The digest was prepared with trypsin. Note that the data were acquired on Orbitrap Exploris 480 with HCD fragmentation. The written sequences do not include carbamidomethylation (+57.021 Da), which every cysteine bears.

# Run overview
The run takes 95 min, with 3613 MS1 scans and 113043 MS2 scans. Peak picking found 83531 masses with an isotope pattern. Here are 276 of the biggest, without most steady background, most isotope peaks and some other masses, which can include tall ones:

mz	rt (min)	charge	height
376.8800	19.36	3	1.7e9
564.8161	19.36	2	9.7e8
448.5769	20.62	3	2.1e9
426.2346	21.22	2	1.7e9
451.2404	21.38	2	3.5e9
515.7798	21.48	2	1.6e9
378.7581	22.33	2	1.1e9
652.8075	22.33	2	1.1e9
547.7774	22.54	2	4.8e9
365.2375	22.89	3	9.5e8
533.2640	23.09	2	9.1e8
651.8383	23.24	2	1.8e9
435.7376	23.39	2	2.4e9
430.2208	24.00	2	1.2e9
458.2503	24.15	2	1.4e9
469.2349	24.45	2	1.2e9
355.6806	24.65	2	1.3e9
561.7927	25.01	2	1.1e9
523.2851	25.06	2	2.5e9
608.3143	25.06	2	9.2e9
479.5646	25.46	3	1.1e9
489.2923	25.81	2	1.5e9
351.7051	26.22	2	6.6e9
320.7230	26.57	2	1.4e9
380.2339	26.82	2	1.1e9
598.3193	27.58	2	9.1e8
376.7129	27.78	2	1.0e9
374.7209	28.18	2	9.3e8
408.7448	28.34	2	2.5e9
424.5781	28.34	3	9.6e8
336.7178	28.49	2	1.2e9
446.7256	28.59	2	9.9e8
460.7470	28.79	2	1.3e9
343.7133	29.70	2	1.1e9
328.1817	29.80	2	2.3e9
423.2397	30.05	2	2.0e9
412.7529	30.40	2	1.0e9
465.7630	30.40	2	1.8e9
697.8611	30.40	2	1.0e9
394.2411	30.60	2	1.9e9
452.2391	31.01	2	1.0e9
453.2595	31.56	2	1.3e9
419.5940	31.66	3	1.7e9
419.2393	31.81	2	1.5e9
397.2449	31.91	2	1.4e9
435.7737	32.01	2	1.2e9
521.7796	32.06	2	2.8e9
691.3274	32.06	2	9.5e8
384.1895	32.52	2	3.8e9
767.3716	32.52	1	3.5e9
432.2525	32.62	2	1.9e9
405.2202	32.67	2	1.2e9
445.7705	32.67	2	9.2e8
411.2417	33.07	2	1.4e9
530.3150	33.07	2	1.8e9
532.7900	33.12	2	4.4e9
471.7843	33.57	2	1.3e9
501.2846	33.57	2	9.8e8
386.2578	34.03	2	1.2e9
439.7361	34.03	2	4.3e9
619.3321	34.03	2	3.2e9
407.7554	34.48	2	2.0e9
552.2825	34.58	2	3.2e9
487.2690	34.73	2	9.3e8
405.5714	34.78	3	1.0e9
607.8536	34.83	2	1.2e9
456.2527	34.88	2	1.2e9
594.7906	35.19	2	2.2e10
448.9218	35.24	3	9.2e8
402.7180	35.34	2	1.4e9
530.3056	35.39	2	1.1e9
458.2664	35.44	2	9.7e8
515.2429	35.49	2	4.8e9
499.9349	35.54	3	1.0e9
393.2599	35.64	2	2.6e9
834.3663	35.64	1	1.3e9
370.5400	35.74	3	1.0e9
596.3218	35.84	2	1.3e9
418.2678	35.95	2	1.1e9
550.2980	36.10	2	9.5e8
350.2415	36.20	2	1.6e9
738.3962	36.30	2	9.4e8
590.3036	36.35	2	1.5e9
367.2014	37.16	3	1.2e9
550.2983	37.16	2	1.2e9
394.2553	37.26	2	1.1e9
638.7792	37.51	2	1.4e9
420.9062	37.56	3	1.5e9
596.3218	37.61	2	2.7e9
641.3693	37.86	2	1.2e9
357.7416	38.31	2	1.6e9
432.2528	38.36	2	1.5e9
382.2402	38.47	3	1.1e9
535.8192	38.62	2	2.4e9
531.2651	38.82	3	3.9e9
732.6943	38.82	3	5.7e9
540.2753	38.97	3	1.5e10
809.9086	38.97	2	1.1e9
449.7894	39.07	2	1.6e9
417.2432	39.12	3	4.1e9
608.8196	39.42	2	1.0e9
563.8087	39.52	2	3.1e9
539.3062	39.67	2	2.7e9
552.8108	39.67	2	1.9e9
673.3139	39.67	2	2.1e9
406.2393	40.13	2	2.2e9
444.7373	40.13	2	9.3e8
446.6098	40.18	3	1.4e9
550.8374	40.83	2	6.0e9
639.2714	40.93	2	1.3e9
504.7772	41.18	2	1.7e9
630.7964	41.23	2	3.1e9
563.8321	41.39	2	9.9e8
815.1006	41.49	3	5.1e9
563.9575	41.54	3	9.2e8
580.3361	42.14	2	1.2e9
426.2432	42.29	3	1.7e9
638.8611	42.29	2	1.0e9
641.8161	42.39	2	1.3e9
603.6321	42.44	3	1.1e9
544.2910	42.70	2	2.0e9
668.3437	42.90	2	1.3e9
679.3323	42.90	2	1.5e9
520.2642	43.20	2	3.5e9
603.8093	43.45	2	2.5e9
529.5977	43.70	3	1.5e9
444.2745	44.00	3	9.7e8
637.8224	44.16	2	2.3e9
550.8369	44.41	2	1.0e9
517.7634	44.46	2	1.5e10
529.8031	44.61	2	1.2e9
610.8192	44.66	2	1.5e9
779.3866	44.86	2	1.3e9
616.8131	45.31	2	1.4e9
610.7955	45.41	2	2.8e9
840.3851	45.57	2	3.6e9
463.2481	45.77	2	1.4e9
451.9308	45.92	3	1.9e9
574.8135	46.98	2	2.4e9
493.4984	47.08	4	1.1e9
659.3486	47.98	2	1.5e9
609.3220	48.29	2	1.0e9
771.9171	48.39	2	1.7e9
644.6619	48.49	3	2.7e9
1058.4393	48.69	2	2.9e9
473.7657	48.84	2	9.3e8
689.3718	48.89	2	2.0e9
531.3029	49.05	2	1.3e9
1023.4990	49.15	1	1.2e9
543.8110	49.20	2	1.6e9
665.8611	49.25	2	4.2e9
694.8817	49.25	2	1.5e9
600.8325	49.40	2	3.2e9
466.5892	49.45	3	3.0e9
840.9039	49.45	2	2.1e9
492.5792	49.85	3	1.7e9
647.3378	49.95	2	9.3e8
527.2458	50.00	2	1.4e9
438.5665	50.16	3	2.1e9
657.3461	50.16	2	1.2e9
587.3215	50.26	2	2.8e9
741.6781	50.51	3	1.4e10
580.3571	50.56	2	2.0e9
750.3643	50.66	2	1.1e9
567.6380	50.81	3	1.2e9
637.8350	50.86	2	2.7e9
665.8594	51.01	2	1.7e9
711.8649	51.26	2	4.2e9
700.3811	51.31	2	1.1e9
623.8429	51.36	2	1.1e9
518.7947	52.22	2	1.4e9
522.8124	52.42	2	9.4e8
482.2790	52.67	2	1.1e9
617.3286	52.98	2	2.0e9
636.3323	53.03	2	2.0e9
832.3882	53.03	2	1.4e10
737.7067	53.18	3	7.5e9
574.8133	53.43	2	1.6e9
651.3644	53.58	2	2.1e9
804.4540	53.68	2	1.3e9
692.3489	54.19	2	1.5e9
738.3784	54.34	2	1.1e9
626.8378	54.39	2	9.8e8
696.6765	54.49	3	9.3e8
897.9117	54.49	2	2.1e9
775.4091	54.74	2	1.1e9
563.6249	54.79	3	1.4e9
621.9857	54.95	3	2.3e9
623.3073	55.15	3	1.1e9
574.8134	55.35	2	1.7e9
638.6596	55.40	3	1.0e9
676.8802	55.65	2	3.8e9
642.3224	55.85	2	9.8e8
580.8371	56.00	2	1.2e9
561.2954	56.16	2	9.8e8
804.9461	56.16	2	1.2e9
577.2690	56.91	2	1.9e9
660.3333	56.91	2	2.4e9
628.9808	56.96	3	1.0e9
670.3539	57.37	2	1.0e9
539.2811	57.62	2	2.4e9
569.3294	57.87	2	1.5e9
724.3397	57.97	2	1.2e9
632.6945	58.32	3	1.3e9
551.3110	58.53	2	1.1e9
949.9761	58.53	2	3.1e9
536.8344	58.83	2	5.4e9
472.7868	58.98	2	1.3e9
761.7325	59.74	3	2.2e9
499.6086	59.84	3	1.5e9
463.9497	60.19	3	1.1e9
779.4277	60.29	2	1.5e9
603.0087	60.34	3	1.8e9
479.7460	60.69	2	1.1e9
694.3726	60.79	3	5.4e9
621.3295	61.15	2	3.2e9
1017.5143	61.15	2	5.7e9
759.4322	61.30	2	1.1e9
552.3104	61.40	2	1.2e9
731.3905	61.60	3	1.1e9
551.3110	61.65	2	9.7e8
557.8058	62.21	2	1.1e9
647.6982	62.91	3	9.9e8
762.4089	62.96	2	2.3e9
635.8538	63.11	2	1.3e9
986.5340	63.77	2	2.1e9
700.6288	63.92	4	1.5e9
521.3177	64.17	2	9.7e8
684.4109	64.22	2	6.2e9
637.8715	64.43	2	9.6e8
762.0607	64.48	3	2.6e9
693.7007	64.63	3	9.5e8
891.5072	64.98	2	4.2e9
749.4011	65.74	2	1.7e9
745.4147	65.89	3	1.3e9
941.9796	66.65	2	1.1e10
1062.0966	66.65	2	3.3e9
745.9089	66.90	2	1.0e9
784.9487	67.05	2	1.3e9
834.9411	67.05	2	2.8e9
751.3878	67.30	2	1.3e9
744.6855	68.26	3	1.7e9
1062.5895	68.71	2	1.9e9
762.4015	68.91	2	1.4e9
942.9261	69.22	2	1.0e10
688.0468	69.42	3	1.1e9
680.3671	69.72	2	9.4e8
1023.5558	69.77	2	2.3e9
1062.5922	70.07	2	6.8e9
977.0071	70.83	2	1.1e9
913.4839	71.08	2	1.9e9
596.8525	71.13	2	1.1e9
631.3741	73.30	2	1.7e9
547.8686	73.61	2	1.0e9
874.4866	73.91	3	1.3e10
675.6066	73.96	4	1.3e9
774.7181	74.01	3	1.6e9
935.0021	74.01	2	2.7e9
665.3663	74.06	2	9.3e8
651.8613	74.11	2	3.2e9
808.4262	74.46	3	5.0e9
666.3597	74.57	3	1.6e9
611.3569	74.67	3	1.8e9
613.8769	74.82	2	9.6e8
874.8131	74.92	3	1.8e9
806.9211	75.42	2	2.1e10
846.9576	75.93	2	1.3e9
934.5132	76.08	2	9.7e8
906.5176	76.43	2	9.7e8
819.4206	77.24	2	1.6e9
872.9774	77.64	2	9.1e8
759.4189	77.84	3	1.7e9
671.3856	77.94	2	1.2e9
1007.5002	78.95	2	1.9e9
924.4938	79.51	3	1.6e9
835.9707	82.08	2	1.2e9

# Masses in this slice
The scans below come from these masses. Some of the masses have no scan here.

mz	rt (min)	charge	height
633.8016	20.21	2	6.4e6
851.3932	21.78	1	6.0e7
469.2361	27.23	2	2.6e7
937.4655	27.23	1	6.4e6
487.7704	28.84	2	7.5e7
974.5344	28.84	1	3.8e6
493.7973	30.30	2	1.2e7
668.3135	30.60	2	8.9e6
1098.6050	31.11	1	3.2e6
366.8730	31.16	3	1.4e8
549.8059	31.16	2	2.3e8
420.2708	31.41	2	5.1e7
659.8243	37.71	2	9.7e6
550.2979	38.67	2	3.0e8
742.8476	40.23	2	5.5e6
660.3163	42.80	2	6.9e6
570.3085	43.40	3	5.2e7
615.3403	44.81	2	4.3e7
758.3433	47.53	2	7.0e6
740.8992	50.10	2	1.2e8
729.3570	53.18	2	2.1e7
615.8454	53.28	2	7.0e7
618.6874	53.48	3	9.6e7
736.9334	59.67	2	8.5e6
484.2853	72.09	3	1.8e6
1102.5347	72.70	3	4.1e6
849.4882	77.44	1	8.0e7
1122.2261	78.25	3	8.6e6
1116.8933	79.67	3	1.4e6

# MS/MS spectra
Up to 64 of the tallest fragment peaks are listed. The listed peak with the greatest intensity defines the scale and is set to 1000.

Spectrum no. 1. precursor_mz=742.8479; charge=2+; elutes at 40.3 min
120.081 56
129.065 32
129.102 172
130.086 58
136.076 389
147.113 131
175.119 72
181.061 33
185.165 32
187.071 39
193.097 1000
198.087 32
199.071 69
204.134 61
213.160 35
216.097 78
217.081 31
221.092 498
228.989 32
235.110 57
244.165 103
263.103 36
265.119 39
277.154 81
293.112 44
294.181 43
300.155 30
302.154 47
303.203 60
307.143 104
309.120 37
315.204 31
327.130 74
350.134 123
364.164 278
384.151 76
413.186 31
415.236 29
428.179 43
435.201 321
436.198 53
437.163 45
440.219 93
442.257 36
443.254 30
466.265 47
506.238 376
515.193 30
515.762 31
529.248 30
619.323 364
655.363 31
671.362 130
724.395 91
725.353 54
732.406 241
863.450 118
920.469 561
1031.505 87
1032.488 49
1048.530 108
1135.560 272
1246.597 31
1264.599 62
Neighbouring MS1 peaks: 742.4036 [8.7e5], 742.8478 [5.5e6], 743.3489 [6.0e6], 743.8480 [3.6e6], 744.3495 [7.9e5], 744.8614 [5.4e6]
Peaks accounted for: int AG (129.07), y1-H2O (129.10), y1-NH3 (130.09), imm. Y (136.08), y1 (147.11), a2 (193.10), int SQ-H2O (198.09), int ES-H2O (199.07), int SQ (216.10), int ES (217.08), b2 (221.09), int YE-CO (265.12), int YE (293.11), int GMI (302.15), y2 (307.14), b3 (350.13), y3 (364.16), int GMIL (415.24), y4 (435.20), b4 (437.16), y5 (506.24), y6 (619.32), y7 (732.41), y8 (863.45), y9 (920.47), y10-NH3 (1031.51), b10-H2O (1032.49), y10 (1048.53), y11 (1135.56), y12-H2O (1246.60), y12 (1264.60)
Best candidate: GYESQGMILAAGCK
Conf.: 99%

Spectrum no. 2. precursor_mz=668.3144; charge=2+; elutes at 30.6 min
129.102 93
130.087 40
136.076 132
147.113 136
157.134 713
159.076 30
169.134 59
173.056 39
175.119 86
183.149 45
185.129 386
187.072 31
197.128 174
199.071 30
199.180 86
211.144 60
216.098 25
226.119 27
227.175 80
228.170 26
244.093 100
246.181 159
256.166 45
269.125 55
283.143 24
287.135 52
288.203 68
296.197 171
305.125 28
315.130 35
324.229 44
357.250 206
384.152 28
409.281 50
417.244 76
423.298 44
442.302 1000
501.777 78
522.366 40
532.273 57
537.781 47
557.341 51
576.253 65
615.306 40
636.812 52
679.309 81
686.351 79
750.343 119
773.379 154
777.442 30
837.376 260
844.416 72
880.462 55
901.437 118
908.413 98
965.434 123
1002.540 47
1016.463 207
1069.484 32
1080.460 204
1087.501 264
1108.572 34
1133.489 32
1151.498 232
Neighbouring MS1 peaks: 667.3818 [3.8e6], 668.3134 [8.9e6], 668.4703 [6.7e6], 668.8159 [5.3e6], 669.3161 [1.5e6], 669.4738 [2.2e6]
Peaks accounted for: a2 (157.13), y1 (175.12), b2 (185.13), int GAS (216.10), a3 (228.17), int AN[Deamidated]G (244.09), b3 (256.17), int GASA (287.14), y2 (288.20), int AN[Deamidated]GA (315.13), y3 (417.24), y4 (532.27), y11^2 (576.25), y5-CH4SO (615.31), y5 (679.31), y6 (750.34), y7-CH4SO (773.38), y7 (837.38), y8-CH4SO (844.42), y9-CH4SO (901.44), y8 (908.41), y9 (965.43), y10-CH4SO (1016.46), y10 (1080.46), y11-CH4SO (1087.50), y11-H2O (1133.49), y11 (1151.50)
Best candidate: AIAN[Deamidated]GASAM[Oxidation]DELR
Conf.: 99%

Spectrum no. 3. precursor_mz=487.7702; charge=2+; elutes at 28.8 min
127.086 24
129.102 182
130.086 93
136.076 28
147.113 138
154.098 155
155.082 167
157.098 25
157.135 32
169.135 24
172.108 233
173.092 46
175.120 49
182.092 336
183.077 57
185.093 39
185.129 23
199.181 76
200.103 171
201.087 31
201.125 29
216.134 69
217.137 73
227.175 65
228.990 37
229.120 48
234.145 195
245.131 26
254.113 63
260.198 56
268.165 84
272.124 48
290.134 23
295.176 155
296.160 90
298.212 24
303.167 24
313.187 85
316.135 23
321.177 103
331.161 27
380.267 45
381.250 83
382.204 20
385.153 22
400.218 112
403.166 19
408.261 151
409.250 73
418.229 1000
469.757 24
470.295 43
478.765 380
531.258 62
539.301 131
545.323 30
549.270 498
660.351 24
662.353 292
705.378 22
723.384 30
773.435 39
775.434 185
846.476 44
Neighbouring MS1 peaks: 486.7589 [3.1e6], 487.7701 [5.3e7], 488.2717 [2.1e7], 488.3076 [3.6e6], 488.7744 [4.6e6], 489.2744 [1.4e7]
Peaks accounted for: y1-H2O (129.10), y1-NH3 (130.09), y1 (147.11), int PS-CO (157.10), int AI-CO (157.14), a2 (172.11), b2-H2O (182.09), b2-NH3 (183.08), int PS (185.09), int AI (185.13), int II-CO (199.18), b2 (200.10), y2-H2O (216.13), int IM-CO (217.14), int II (227.18), y2 (234.15), int IM (245.13), int PSS-H2O (254.11), int PSS (272.12), b3-H2O (295.18), b3-NH3 (296.16), int AII (298.21), y3-H2O (303.17), b3 (313.19), int MPS (316.14), y3 (321.18), y4-H2O (400.22), int MPSS (403.17), b4-H2O (408.26), y4 (418.23), prec-H2O^2 (478.77), y5-H2O (531.26), b5-H2O (539.30), y5 (549.27), y6 (662.35), b7-H2O (723.38), y7 (775.43), y8 (846.48)
Best candidate: QAIIMPSSK
Conf.: 99%

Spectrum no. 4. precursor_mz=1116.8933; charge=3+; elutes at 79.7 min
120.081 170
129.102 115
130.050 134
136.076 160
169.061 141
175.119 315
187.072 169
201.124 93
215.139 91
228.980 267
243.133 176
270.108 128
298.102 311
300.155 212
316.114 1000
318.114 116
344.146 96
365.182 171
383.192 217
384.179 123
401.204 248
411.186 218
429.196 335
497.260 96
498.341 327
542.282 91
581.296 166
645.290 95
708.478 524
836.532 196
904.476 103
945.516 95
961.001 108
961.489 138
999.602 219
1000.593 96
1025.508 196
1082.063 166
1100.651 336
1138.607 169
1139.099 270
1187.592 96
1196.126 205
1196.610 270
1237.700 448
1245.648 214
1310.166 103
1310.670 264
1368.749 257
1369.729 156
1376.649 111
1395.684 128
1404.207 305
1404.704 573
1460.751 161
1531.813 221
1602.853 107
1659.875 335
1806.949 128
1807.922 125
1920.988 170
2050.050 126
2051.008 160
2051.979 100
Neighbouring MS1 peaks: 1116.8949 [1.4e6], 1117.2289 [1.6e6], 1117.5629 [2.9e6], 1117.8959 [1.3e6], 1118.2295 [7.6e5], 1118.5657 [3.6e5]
Peaks accounted for: no assignments
Best candidate: unknown

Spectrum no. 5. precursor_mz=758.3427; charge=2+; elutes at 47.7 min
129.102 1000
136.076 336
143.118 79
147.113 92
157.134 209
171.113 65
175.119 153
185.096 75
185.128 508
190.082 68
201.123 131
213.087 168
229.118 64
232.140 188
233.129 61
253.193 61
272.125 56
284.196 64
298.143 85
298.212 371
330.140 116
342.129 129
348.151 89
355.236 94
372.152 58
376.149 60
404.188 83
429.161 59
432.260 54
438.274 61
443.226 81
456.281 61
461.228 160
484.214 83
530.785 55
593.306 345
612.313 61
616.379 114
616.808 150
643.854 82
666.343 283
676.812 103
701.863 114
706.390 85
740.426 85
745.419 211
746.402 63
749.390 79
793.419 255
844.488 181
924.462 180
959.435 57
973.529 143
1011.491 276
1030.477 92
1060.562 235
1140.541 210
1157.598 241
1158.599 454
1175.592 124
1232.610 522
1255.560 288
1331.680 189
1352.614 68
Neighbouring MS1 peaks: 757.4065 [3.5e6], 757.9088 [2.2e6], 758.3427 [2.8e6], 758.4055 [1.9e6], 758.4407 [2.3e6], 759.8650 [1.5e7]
Peaks accounted for: imm. Y (136.08), y1 (175.12), a2 (233.13), int PDE (342.13), a3 (348.15), b3 (376.15), int PDES (429.16), y5 (593.31), y12^2 (676.81), y6 (706.39), y7 (793.42), y8 (924.46), y9 (1011.49), y10 (1140.54), y11 (1255.56), y12 (1352.61)
Best candidate: YPDESMSLPTGYR
Conf.: 99%

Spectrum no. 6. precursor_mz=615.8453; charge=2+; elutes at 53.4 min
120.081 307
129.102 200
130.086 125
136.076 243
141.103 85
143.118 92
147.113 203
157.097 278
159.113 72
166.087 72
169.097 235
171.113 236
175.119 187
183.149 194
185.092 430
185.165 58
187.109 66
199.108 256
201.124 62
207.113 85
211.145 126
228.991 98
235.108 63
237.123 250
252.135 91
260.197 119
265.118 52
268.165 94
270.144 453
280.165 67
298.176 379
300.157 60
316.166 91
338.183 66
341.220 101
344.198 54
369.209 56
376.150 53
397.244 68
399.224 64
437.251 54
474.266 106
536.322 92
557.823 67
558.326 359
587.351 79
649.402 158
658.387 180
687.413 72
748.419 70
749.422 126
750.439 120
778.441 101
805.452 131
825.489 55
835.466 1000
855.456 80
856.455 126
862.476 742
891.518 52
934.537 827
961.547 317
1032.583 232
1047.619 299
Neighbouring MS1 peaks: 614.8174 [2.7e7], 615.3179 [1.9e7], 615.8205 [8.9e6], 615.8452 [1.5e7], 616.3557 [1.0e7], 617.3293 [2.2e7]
Peaks accounted for: imm. F (120.08), a2 (171.11), y1 (175.12), b2 (199.11), b3-H2O (252.14), int PAV (268.17), b3 (270.14), int GIE (300.16), a4 (341.22), b4 (369.21), y4 (474.27), y5 (587.35), y6 (658.39), y7 (805.45), y8 (862.48), y9 (961.55), y10 (1032.58)
Best candidate: TPAVGFAIGIER
Conf.: 99%

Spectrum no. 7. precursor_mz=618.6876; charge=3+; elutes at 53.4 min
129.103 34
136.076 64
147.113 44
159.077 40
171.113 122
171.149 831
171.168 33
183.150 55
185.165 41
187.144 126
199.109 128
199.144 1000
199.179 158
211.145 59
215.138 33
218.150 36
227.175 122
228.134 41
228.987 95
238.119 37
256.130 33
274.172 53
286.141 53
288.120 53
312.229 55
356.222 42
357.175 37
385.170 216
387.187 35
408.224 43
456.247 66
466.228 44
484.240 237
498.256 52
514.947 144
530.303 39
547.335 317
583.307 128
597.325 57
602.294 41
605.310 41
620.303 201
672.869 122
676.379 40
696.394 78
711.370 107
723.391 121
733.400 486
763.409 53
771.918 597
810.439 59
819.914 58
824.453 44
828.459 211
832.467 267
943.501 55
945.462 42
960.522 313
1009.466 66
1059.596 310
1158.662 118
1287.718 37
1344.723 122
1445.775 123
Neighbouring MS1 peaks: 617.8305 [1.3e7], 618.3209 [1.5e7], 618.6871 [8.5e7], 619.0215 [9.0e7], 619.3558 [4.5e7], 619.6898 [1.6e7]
Peaks accounted for: y1-H2O (129.10), y1 (147.11), int TG (159.08), int PT-CO (171.11), a2 (171.15), int LP-CO (183.15), int PT (199.11), b2 (199.14), int LP (211.15), int VQ (228.13), int PTG-H2O (238.12), int PTG (256.13), y4^2 (274.17), int GEV (286.14), int TGE (288.12), b3 (312.23), int PTGE (385.17), int TGEV (387.19), y7-NH3^2 (408.22), int EVVQ (456.25), int PTGEV (484.24), y14^3 (514.95), y9^2 (530.30), y4 (547.34), int PTGEVV (583.31), y12^2 (672.87), y5 (676.38), b7 (696.39), y13^2 (723.39), y6 (733.40), y14-NH3^2 (763.41), y14^2 (771.92), y15^2 (828.46), y7 (832.47), y8-NH3 (943.50), y8 (960.52), y9 (1059.60), y10 (1158.66), y11 (1287.72), y12 (1344.72), y13 (1445.78)
Best candidate: VVLPTGEVVQVGEPFRK
Conf.: 99%

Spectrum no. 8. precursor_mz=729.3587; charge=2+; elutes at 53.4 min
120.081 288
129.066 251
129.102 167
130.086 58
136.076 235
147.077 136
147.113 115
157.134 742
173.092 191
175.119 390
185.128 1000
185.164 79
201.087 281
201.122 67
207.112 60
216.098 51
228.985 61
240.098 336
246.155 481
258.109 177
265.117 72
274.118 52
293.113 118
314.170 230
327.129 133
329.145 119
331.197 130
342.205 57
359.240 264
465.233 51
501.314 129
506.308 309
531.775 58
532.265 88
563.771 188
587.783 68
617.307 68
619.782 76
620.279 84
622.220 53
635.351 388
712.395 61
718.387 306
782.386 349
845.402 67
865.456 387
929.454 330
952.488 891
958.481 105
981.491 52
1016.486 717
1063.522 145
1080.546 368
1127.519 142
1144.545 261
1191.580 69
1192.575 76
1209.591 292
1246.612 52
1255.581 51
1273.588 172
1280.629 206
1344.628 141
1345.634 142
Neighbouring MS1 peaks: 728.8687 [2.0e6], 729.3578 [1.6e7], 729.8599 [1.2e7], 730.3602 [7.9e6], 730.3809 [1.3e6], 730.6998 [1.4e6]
Peaks accounted for: imm. F (120.08), a2 (157.13), y1 (175.12), b2 (185.13), b3 (314.17), int AEQ (329.15), y7^2 (465.23), y9-H2O^2 (563.77), y6 (782.39), y7 (929.45), y8 (1016.49), y9-NH3 (1127.52), y9 (1144.55), y10-H2O (1255.58), y10 (1273.59), y11 (1344.63), y11 13C (1345.63)
Best candidate: IAEQSFMEFISR
Conf.: 99%

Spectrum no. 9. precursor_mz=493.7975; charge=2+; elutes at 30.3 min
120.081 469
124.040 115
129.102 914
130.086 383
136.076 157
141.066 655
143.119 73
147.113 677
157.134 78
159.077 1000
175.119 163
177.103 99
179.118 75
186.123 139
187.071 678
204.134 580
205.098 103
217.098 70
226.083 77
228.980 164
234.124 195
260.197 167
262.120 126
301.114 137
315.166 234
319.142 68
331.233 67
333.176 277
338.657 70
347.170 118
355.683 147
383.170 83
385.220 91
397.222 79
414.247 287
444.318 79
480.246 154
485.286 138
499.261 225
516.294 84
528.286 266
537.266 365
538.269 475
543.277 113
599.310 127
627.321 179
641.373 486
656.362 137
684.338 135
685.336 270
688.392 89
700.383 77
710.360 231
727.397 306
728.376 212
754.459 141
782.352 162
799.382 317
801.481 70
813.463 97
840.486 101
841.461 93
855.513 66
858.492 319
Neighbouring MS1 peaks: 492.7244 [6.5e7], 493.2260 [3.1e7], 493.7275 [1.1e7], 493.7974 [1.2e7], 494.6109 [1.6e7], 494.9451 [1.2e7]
Peaks accounted for: y1-H2O (129.10), y1-NH3 (130.09), y1 (147.11), b2 (186.12), y2 (260.20), y3 (331.23), y4 (444.32), prec-NH3^2 (485.29), b5 (543.28), b6 (656.36), y6 (688.39), b7 (727.40), y7 (801.48), b8 (840.49), y8-NH3 (841.46), y8 (858.49)
Best candidate: KGLEDIAIK
Conf.: 99%

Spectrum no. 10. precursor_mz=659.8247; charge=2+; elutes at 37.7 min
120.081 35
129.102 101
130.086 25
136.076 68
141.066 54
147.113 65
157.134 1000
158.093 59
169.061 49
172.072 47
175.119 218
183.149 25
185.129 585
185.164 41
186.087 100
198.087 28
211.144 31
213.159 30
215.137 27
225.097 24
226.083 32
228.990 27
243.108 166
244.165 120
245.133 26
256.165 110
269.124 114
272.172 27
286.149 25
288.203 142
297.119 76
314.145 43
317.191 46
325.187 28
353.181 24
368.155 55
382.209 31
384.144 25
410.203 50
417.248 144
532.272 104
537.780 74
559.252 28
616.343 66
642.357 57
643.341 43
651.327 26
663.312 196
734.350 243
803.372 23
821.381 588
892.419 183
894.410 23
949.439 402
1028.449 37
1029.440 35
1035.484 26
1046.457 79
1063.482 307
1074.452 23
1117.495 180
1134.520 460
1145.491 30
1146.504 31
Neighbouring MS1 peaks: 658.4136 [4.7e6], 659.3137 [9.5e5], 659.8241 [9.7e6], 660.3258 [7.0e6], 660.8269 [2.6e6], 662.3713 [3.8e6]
Relative to scan 2, this peptide measures about 16.98 Da lighter. Shared peaks include scan 2's b2, b3, y1, y2, y3 and y4. Moved by the same mass: scan 2's y10 to 1063.48, y11 to 1134.52.
Peaks accounted for: a2 (157.13), y1-NH3 (158.09), int NG (172.07), y1 (175.12), b2 (185.13), int AN (186.09), int ANG (243.11), b3 (256.17), y2 (288.20), int ANGA (314.15), b4-NH3 (353.18), b5-NH3 (410.20), y3 (417.25), y4 (532.27), y11-NH3^2 (559.25), y5 (663.31), y6 (734.35), y7-H2O (803.37), y7 (821.38), y8 (892.42), y9 (949.44), y10-NH3 (1046.46), y10 (1063.48), y11-NH3 (1117.50), y11 (1134.52)
Best candidate: AIANGASAMDELR
Conf.: 99%

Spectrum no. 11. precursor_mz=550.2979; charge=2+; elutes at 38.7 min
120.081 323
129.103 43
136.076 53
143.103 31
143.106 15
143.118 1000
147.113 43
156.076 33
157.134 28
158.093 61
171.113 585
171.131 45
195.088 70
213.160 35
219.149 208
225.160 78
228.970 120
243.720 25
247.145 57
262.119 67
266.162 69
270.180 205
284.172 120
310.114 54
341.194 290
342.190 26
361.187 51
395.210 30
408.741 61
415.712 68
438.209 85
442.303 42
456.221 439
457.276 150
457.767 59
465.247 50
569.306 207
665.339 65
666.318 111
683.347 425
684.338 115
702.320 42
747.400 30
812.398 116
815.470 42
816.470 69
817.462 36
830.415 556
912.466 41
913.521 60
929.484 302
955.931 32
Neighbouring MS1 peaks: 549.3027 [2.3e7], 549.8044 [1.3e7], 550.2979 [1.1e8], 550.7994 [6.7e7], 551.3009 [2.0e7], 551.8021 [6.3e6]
Peaks accounted for: imm. F (120.08), y1-H2O (129.10), a2 (143.12), y1 (147.11), b2 (171.11), int GH (195.09), int IV (213.16), int VF-CO (219.15), int VF (247.15), int FN (262.12), y2-H2O (266.16), b3 (270.18), y2 (284.17), int N[Deamidated]GH (310.11), y3 (341.19), int VFN (361.19), y7^2 (415.71), y4-H2O (438.21), y4 (456.22), y8^2 (465.25), y5 (569.31), y6-NH3 (666.32), y6 (683.35), y7 (830.42), y8-NH3 (912.47), y8 (929.48)
Best candidate: GIVFNIN[Deamidated]GHK
Conf.: 99%

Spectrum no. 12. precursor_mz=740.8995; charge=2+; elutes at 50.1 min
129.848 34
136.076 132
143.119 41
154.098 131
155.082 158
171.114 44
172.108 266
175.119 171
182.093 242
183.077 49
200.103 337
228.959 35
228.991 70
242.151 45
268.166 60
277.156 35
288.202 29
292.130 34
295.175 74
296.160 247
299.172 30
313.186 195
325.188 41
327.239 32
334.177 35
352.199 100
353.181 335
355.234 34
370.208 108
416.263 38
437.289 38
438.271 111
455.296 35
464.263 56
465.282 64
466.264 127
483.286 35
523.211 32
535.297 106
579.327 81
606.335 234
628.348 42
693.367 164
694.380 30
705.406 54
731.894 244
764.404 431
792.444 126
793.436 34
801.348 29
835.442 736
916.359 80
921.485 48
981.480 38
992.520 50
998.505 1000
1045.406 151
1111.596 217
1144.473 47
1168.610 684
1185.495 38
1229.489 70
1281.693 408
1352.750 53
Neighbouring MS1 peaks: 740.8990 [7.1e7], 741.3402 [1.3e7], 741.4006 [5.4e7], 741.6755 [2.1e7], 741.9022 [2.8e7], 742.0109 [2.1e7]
Peaks accounted for: imm. Y (136.08), int LG-CO (143.12), int LG (171.11), a2 (172.11), y1 (175.12), b2-H2O (182.09), b2-NH3 (183.08), b2 (200.10), int QL (242.15), int LY (277.16), y2 (288.20), int YQ (292.13), b3-H2O (295.18), b3-NH3 (296.16), b3 (313.19), int GLY (334.18), b4-H2O (352.20), b4-NH3 (353.18), int ALGL (355.23), b4 (370.21), y3 (416.26), b5-H2O (465.28), b5-NH3 (466.26), y4 (579.33), b6-H2O (628.35), y5 (693.37), prec-H2O^2 (731.89), y6 (764.40), y7 (835.44), y8-NH3 (981.48), y8 (998.51), y9 (1111.60), y10 (1168.61), y11 (1281.69)
Best candidate: QALGLYAANYQLR
Conf.: 50%
Could also be: QALGLYAANYQIR (50%)
These differ only by I and L, which have the same mass.

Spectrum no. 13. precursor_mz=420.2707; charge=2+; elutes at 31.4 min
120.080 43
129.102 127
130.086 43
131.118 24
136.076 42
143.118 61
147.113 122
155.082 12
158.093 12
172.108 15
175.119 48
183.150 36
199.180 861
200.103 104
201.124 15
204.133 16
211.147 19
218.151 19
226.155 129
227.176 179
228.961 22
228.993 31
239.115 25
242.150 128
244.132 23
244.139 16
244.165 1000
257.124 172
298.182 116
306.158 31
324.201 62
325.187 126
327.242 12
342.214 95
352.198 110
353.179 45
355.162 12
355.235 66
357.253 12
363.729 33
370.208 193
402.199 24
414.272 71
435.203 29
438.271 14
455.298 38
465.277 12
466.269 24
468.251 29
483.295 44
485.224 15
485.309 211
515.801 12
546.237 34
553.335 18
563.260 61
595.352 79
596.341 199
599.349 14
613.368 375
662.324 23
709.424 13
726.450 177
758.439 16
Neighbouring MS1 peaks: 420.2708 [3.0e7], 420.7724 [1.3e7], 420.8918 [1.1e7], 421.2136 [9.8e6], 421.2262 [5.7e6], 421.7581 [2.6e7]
Peaks accounted for: y1-H2O (129.10), y1-NH3 (130.09), y1 (147.11), int QA-CO (172.11), a2 (199.18), int QA (200.10), y2-H2O (226.16), b2 (227.18), int LQ (242.15), y2 (244.17), int QAG (257.12), a3 (327.24), b3 (355.24), y3 (357.25), y7^2 (363.73), int LQAG (370.21), y4 (414.27), a5 (455.30), b5-NH3 (466.27), b5 (483.30), y5 (485.31), y6-NH3 (596.34), y6 (613.37), y7-NH3 (709.42), y7 (726.45)
Best candidate: LLQAGIPK
Conf.: 99%

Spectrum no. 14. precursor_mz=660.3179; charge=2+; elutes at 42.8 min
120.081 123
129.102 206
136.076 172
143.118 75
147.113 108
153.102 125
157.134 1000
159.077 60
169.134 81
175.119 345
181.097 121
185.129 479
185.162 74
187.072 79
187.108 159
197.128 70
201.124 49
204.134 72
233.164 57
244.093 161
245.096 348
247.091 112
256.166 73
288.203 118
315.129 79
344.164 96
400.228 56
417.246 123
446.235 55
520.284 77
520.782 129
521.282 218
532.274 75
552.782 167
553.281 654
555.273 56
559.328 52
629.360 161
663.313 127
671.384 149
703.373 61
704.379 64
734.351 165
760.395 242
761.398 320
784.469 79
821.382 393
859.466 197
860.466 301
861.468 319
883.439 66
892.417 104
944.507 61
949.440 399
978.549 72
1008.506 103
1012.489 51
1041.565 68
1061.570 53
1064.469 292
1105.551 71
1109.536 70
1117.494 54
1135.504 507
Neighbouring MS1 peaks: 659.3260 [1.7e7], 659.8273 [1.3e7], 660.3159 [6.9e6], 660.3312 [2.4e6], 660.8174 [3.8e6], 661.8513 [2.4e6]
Relative to scan 10, this peptide measures about 0.99 Da heavier. The peaks in common include that scan's y2, y3, y4, y5, y6, y7, y8 and y9. Shifted by that mass: that scan's y10 to 1064.47, y11 to 1135.50.
Peaks accounted for: a2 (157.13), y1 (175.12), b2 (185.13), int AN[Deamidated]G (244.09), b3 (256.17), y2 (288.20), int AN[Deamidated]GA (315.13), y3 (417.25), y4 (532.27), y5 (663.31), y6 (734.35), y7 (821.38), y8 (892.42), y9 (949.44), y10 (1064.47), y11-H2O (1117.49), y11 (1135.50)
Best candidate: AIAN[Deamidated]GASAMDELR
Conf.: 99%

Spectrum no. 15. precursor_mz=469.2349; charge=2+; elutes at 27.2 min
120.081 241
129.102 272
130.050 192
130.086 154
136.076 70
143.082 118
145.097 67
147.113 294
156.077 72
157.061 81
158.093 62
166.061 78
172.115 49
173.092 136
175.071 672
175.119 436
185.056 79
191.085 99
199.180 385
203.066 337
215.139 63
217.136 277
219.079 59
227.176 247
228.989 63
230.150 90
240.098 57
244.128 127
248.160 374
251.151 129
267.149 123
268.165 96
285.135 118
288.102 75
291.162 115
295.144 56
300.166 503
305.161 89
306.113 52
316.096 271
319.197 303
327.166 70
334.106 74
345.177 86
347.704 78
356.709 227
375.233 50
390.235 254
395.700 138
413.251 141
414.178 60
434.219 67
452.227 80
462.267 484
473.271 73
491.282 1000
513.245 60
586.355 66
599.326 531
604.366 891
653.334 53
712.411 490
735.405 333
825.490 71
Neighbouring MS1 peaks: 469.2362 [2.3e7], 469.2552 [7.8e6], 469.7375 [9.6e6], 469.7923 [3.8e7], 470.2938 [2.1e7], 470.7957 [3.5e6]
Peaks accounted for: imm. F (120.08), y1-H2O (129.10), y1-NH3 (130.09), y1 (147.11), b2 (285.14), y6^2 (395.70), b3 (414.18), b4 (513.25), y5 (653.33)
Best candidate: FHEVFMK
Conf.: 90%

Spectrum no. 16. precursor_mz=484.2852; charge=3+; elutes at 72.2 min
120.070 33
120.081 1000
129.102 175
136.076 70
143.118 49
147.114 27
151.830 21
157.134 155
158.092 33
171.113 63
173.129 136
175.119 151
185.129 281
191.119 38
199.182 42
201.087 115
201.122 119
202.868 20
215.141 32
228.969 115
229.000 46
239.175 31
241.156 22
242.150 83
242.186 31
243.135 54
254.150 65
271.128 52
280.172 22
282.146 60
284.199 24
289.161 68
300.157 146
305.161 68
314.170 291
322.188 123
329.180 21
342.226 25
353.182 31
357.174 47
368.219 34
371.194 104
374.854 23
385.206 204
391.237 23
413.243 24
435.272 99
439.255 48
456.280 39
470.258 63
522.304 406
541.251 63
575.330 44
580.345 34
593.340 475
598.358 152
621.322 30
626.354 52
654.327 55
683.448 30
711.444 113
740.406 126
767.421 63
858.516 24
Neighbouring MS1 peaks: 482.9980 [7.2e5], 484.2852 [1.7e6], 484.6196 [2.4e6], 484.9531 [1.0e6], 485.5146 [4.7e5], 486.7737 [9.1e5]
Peaks accounted for: imm. F (120.08), int LA-CO (157.13), y1-NH3 (158.09), int SL-CO (173.13), y1 (175.12), int LA (185.13), int SL (201.12), int LAG (242.15), b2 (242.19), y2-NH3 (305.16), y2 (322.19), y3 (435.27), y4 (522.30), y5-H2O (575.33), b6-H2O (580.35), y5 (593.34), b6 (598.36), a7 (683.45), b7 (711.44), y6 (740.41), b8 (858.52)
Best candidate: LKLAGDLFASLFR
Conf.: 99%

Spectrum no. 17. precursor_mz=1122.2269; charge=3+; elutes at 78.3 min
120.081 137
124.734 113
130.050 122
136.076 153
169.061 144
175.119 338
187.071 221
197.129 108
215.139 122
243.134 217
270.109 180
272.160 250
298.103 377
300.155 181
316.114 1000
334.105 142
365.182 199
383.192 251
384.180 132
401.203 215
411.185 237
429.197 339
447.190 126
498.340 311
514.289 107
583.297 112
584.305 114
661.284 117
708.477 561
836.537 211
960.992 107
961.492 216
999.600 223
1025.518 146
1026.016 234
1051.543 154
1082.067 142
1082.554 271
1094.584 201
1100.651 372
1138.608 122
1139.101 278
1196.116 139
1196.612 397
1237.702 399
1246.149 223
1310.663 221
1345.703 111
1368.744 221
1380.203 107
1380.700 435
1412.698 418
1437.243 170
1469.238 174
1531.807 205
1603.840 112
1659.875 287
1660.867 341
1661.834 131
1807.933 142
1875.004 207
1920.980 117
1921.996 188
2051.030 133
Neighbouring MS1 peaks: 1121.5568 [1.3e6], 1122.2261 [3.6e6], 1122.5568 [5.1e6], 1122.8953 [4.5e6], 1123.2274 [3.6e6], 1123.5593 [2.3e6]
Peaks accounted for: no assignments
Best candidate: unknown

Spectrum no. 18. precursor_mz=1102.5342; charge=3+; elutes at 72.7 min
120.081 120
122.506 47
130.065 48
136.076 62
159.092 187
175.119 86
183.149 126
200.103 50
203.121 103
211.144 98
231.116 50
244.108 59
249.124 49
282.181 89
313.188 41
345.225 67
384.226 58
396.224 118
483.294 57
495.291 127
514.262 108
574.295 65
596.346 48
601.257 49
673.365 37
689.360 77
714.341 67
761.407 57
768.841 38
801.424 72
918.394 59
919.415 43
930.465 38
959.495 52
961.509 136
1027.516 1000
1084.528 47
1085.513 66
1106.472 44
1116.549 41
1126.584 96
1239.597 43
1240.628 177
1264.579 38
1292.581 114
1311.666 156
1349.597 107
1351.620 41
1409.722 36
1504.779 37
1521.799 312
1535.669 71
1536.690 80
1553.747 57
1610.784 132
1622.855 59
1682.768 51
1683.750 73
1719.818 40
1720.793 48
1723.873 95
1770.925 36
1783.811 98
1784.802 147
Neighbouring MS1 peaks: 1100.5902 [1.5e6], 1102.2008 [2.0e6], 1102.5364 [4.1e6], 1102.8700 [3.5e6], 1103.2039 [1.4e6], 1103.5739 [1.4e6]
Peaks accounted for: imm. F (120.08), imm. W (159.09), y1 (175.12), int PI-CO (183.15), int PI (211.14), int GW (244.11), int FT (249.12), int PIA (282.18), y3 (345.23), int PIAN (396.22), int PIANV (495.29), y9^2 (514.26), y5 (574.30), b5 (601.26), y6 (673.37), b6 (714.34), y14^2 (761.41), y7 (801.42), b8 (918.39), y8 (930.47), y9 (1027.52), b10 (1106.47), y10 (1126.58), y11 (1240.63), a12 (1264.58), b12 (1292.58), y12 (1311.67), b13 (1349.60), y14-NH3 (1504.78), y14 (1521.80), b14 (1535.67), y15 (1622.86), b15 (1682.77), b16 (1783.81), b16 13C (1784.80)
Best candidate: DRAEELGM[Oxidation]STSVGWFTPIANVPEQVNDAVR at M+1
Conf.: 99%

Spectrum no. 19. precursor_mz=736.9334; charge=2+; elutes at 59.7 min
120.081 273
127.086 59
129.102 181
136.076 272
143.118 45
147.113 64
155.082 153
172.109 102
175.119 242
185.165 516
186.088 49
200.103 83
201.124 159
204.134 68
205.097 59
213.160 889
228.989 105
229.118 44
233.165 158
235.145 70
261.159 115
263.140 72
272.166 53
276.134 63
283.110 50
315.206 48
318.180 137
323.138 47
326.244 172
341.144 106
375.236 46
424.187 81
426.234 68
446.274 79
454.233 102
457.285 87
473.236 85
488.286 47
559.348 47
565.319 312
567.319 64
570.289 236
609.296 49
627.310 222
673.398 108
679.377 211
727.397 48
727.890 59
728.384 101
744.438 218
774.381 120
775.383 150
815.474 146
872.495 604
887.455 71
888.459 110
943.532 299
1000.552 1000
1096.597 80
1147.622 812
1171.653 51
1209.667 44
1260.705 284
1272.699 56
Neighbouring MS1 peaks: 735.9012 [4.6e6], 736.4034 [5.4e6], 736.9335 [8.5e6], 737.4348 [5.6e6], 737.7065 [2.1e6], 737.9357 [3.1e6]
Peaks accounted for: imm. F (120.08), y1 (175.12), a2 (185.17), int AN (186.09), int AGA (200.10), int TV (201.12), int FG (205.10), b2 (213.16), int IF-CO (233.17), int IF (261.16), int FGA (276.13), int IFG (318.18), b3 (326.24), y3 (375.24), y4 (446.27), y6 (673.40), y7 (744.44), y8 (815.47), y9 (872.50), y10 (943.53), y11 (1000.55), y12 (1147.62), y13 (1260.71)
Best candidate: IVIFGAGAANIATVR
Conf.: 99%

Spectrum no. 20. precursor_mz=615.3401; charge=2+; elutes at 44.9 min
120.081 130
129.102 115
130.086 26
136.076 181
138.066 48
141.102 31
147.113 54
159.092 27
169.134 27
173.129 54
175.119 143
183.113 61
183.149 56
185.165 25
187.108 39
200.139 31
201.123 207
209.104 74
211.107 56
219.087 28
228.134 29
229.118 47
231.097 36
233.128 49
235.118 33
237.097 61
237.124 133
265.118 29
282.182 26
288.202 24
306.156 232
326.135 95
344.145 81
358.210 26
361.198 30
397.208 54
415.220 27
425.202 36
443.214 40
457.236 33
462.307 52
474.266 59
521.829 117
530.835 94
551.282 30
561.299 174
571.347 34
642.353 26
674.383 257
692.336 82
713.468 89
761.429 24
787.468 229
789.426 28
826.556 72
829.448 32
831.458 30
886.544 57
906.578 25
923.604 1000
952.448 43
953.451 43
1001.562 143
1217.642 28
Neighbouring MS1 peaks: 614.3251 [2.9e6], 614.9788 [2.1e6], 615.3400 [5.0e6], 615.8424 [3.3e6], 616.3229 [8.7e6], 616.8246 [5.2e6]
Peaks accounted for: no assignments
Best candidate: unidentified

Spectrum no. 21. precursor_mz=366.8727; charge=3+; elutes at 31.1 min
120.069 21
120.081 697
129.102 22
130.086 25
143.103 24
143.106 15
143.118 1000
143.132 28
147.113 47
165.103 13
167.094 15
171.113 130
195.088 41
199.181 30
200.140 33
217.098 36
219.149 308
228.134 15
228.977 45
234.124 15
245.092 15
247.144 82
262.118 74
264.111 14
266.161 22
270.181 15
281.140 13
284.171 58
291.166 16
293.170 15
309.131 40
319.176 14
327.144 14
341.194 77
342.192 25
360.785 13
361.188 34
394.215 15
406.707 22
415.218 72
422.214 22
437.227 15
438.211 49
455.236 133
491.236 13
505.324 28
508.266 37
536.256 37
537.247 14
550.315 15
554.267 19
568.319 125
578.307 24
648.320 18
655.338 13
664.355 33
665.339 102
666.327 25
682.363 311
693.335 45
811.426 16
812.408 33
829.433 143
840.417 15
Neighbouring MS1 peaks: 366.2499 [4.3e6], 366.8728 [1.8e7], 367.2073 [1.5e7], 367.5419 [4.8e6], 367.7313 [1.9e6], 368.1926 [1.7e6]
Compared with scan 11, this peptide measures about 0.98 Da lighter. Shared peaks include that scan's b2, b3, y1, y2 and y3. Shifted by that mass, divided by the ion's charge: scan 11's y4 to 455.24, y5 to 568.32, y6 to 682.36, y7 to 829.43, y7^2 to 415.22.
Peaks accounted for: imm. F (120.08), y1-H2O (129.10), y1-NH3 (130.09), a2 (143.12), y1 (147.11), int GH-CO (167.09), b2 (171.11), int GH (195.09), int NI-CO (200.14), int VF-CO (219.15), int NI (228.13), int FN-CO (234.12), int VF (247.14), int FN (262.12), y2-H2O (266.16), b3 (270.18), y2 (284.17), int NGH (309.13), y3 (341.19), int VFN (361.19), y7-NH3^2 (406.71), y7^2 (415.22), int INGH (422.21), y4-H2O (437.23), y4-NH3 (438.21), y4 (455.24), y5 (568.32), y6-NH3 (665.34), y6 (682.36), y7-NH3 (812.41), y7 (829.43)
Best candidate: GIVFNINGHK
Conf.: 99%

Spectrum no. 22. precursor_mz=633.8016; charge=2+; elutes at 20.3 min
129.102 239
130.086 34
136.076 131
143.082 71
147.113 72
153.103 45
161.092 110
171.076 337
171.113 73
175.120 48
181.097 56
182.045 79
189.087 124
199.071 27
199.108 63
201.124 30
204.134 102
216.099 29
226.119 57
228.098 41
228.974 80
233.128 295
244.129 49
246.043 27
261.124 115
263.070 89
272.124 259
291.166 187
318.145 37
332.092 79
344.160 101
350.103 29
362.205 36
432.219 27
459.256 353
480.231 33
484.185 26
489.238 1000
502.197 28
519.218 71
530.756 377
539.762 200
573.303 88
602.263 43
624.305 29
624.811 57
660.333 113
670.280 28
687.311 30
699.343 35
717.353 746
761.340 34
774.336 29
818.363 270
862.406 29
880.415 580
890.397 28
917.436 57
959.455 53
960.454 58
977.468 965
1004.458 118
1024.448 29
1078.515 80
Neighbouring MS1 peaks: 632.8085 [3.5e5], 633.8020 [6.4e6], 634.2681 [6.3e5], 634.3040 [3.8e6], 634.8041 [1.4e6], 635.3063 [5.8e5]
Peaks accounted for: y1-H2O (129.10), y1-NH3 (130.09), imm. Y (136.08), y1 (147.11), a2 (161.09), b2-H2O (171.08), int TP-CO (171.11), int TP-H2O (181.10), b2 (189.09), int TP (199.11), y2 (204.13), int ASG (216.10), int PY-CO (233.13), int PY (261.12), b3-H2O (272.12), y3 (291.17), int PYG (318.15), y4 (362.21), y5 (459.26), y10-H2O^2 (480.23), y10^2 (489.24), int PYGSN (519.22), y11-H2O^2 (530.76), y11^2 (539.76), y6 (573.30), y7 (660.33), y8-H2O (699.34), y8 (717.35), y9-H2O (862.41), y9 (880.42), y10-H2O (959.46), y10-H2O 13C (960.45), y10 (977.47), y11 (1078.52)
Best candidate: TSTPYGSNPASGK
Conf.: 99%

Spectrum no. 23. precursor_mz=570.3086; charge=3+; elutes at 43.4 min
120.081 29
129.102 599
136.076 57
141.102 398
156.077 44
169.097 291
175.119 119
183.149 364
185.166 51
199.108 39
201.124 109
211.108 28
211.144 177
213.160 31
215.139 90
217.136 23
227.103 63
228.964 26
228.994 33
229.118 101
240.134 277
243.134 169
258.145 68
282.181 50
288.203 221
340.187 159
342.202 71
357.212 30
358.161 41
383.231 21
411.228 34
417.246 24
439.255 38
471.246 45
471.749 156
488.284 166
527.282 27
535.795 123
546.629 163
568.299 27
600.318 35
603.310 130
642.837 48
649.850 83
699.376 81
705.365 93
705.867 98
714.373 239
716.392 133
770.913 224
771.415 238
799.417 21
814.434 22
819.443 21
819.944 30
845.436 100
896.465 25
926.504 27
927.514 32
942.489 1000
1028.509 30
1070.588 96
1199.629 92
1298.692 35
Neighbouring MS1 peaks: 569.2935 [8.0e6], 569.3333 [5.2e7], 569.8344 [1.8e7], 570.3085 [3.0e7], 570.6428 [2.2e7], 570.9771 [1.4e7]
Peaks accounted for: a2 (141.10), b2 (169.10), y1 (175.12), int PL-CO (183.15), int PE-CO (199.11), int EV-CO (201.12), int EV-H2O (211.11), int PL (211.14), int LE-CO (215.14), int PE (227.10), int EV (229.12), int EK-H2O (240.13), int LE (243.13), int EK (258.15), b3 (282.18), y2 (288.20), int PLE (340.19), int LEV (342.20), int VEK (357.21), int EVE (358.16), a4 (383.23), b4 (411.23), y3 (417.25), int PLEV (439.26), int LEVE (471.25), y8^2 (471.75), y4 (488.28), y9-NH3^2 (527.28), y9^2 (535.80), y14^3 (546.63), int PLEVE (568.30), y10^2 (600.32), y5 (603.31), y11^2 (649.85), y12-H2O^2 (705.37), y12-NH3^2 (705.87), y12^2 (714.37), y6 (716.39), y13^2 (770.91), y13^2 13C (771.42), y14^2 (819.44), y14^2 13C (819.94), y7 (845.44), y8 (942.49), y9 (1070.59), y10 (1199.63), y11 (1298.69)
Best candidate: APLEVEKPELDAEIR
Conf.: 99%

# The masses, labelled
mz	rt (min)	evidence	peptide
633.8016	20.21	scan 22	TSTPYGSNPASGK
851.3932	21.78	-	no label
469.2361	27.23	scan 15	FHEVFMK
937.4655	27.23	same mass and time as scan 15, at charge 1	FHEVFMK
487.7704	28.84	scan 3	QAIIMPSSK
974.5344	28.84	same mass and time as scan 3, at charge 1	QAIIMPSSK
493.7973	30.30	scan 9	KGLEDIAIK
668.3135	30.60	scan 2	AIAN[Deamidated]GASAM[Oxidation]DELR
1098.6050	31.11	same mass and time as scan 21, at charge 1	GIVFNINGHK
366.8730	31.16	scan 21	GIVFNINGHK
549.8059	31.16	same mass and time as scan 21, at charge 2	GIVFNINGHK
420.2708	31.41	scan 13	LLQAGIPK
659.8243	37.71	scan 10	AIANGASAMDELR
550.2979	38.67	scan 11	GIVFNIN[Deamidated]GHK
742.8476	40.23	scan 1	GYESQGMILAAGCK
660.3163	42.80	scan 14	AIAN[Deamidated]GASAMDELR
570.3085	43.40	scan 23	APLEVEKPELDAEIR
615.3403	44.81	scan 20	no label
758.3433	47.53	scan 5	YPDESMSLPTGYR
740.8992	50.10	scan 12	QALGLYAANYQLR (I or L uncertain)
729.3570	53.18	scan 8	IAEQSFMEFISR
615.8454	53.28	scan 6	TPAVGFAIGIER
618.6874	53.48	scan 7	VVLPTGEVVQVGEPFRK
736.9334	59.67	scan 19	IVIFGAGAANIATVR
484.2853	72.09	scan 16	LKLAGDLFASLFR
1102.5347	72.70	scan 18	DRAEELGM[Oxidation]STSVGWFTPIANVPEQVNDAVR at M+1
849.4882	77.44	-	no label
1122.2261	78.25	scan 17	no label
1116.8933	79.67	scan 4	no label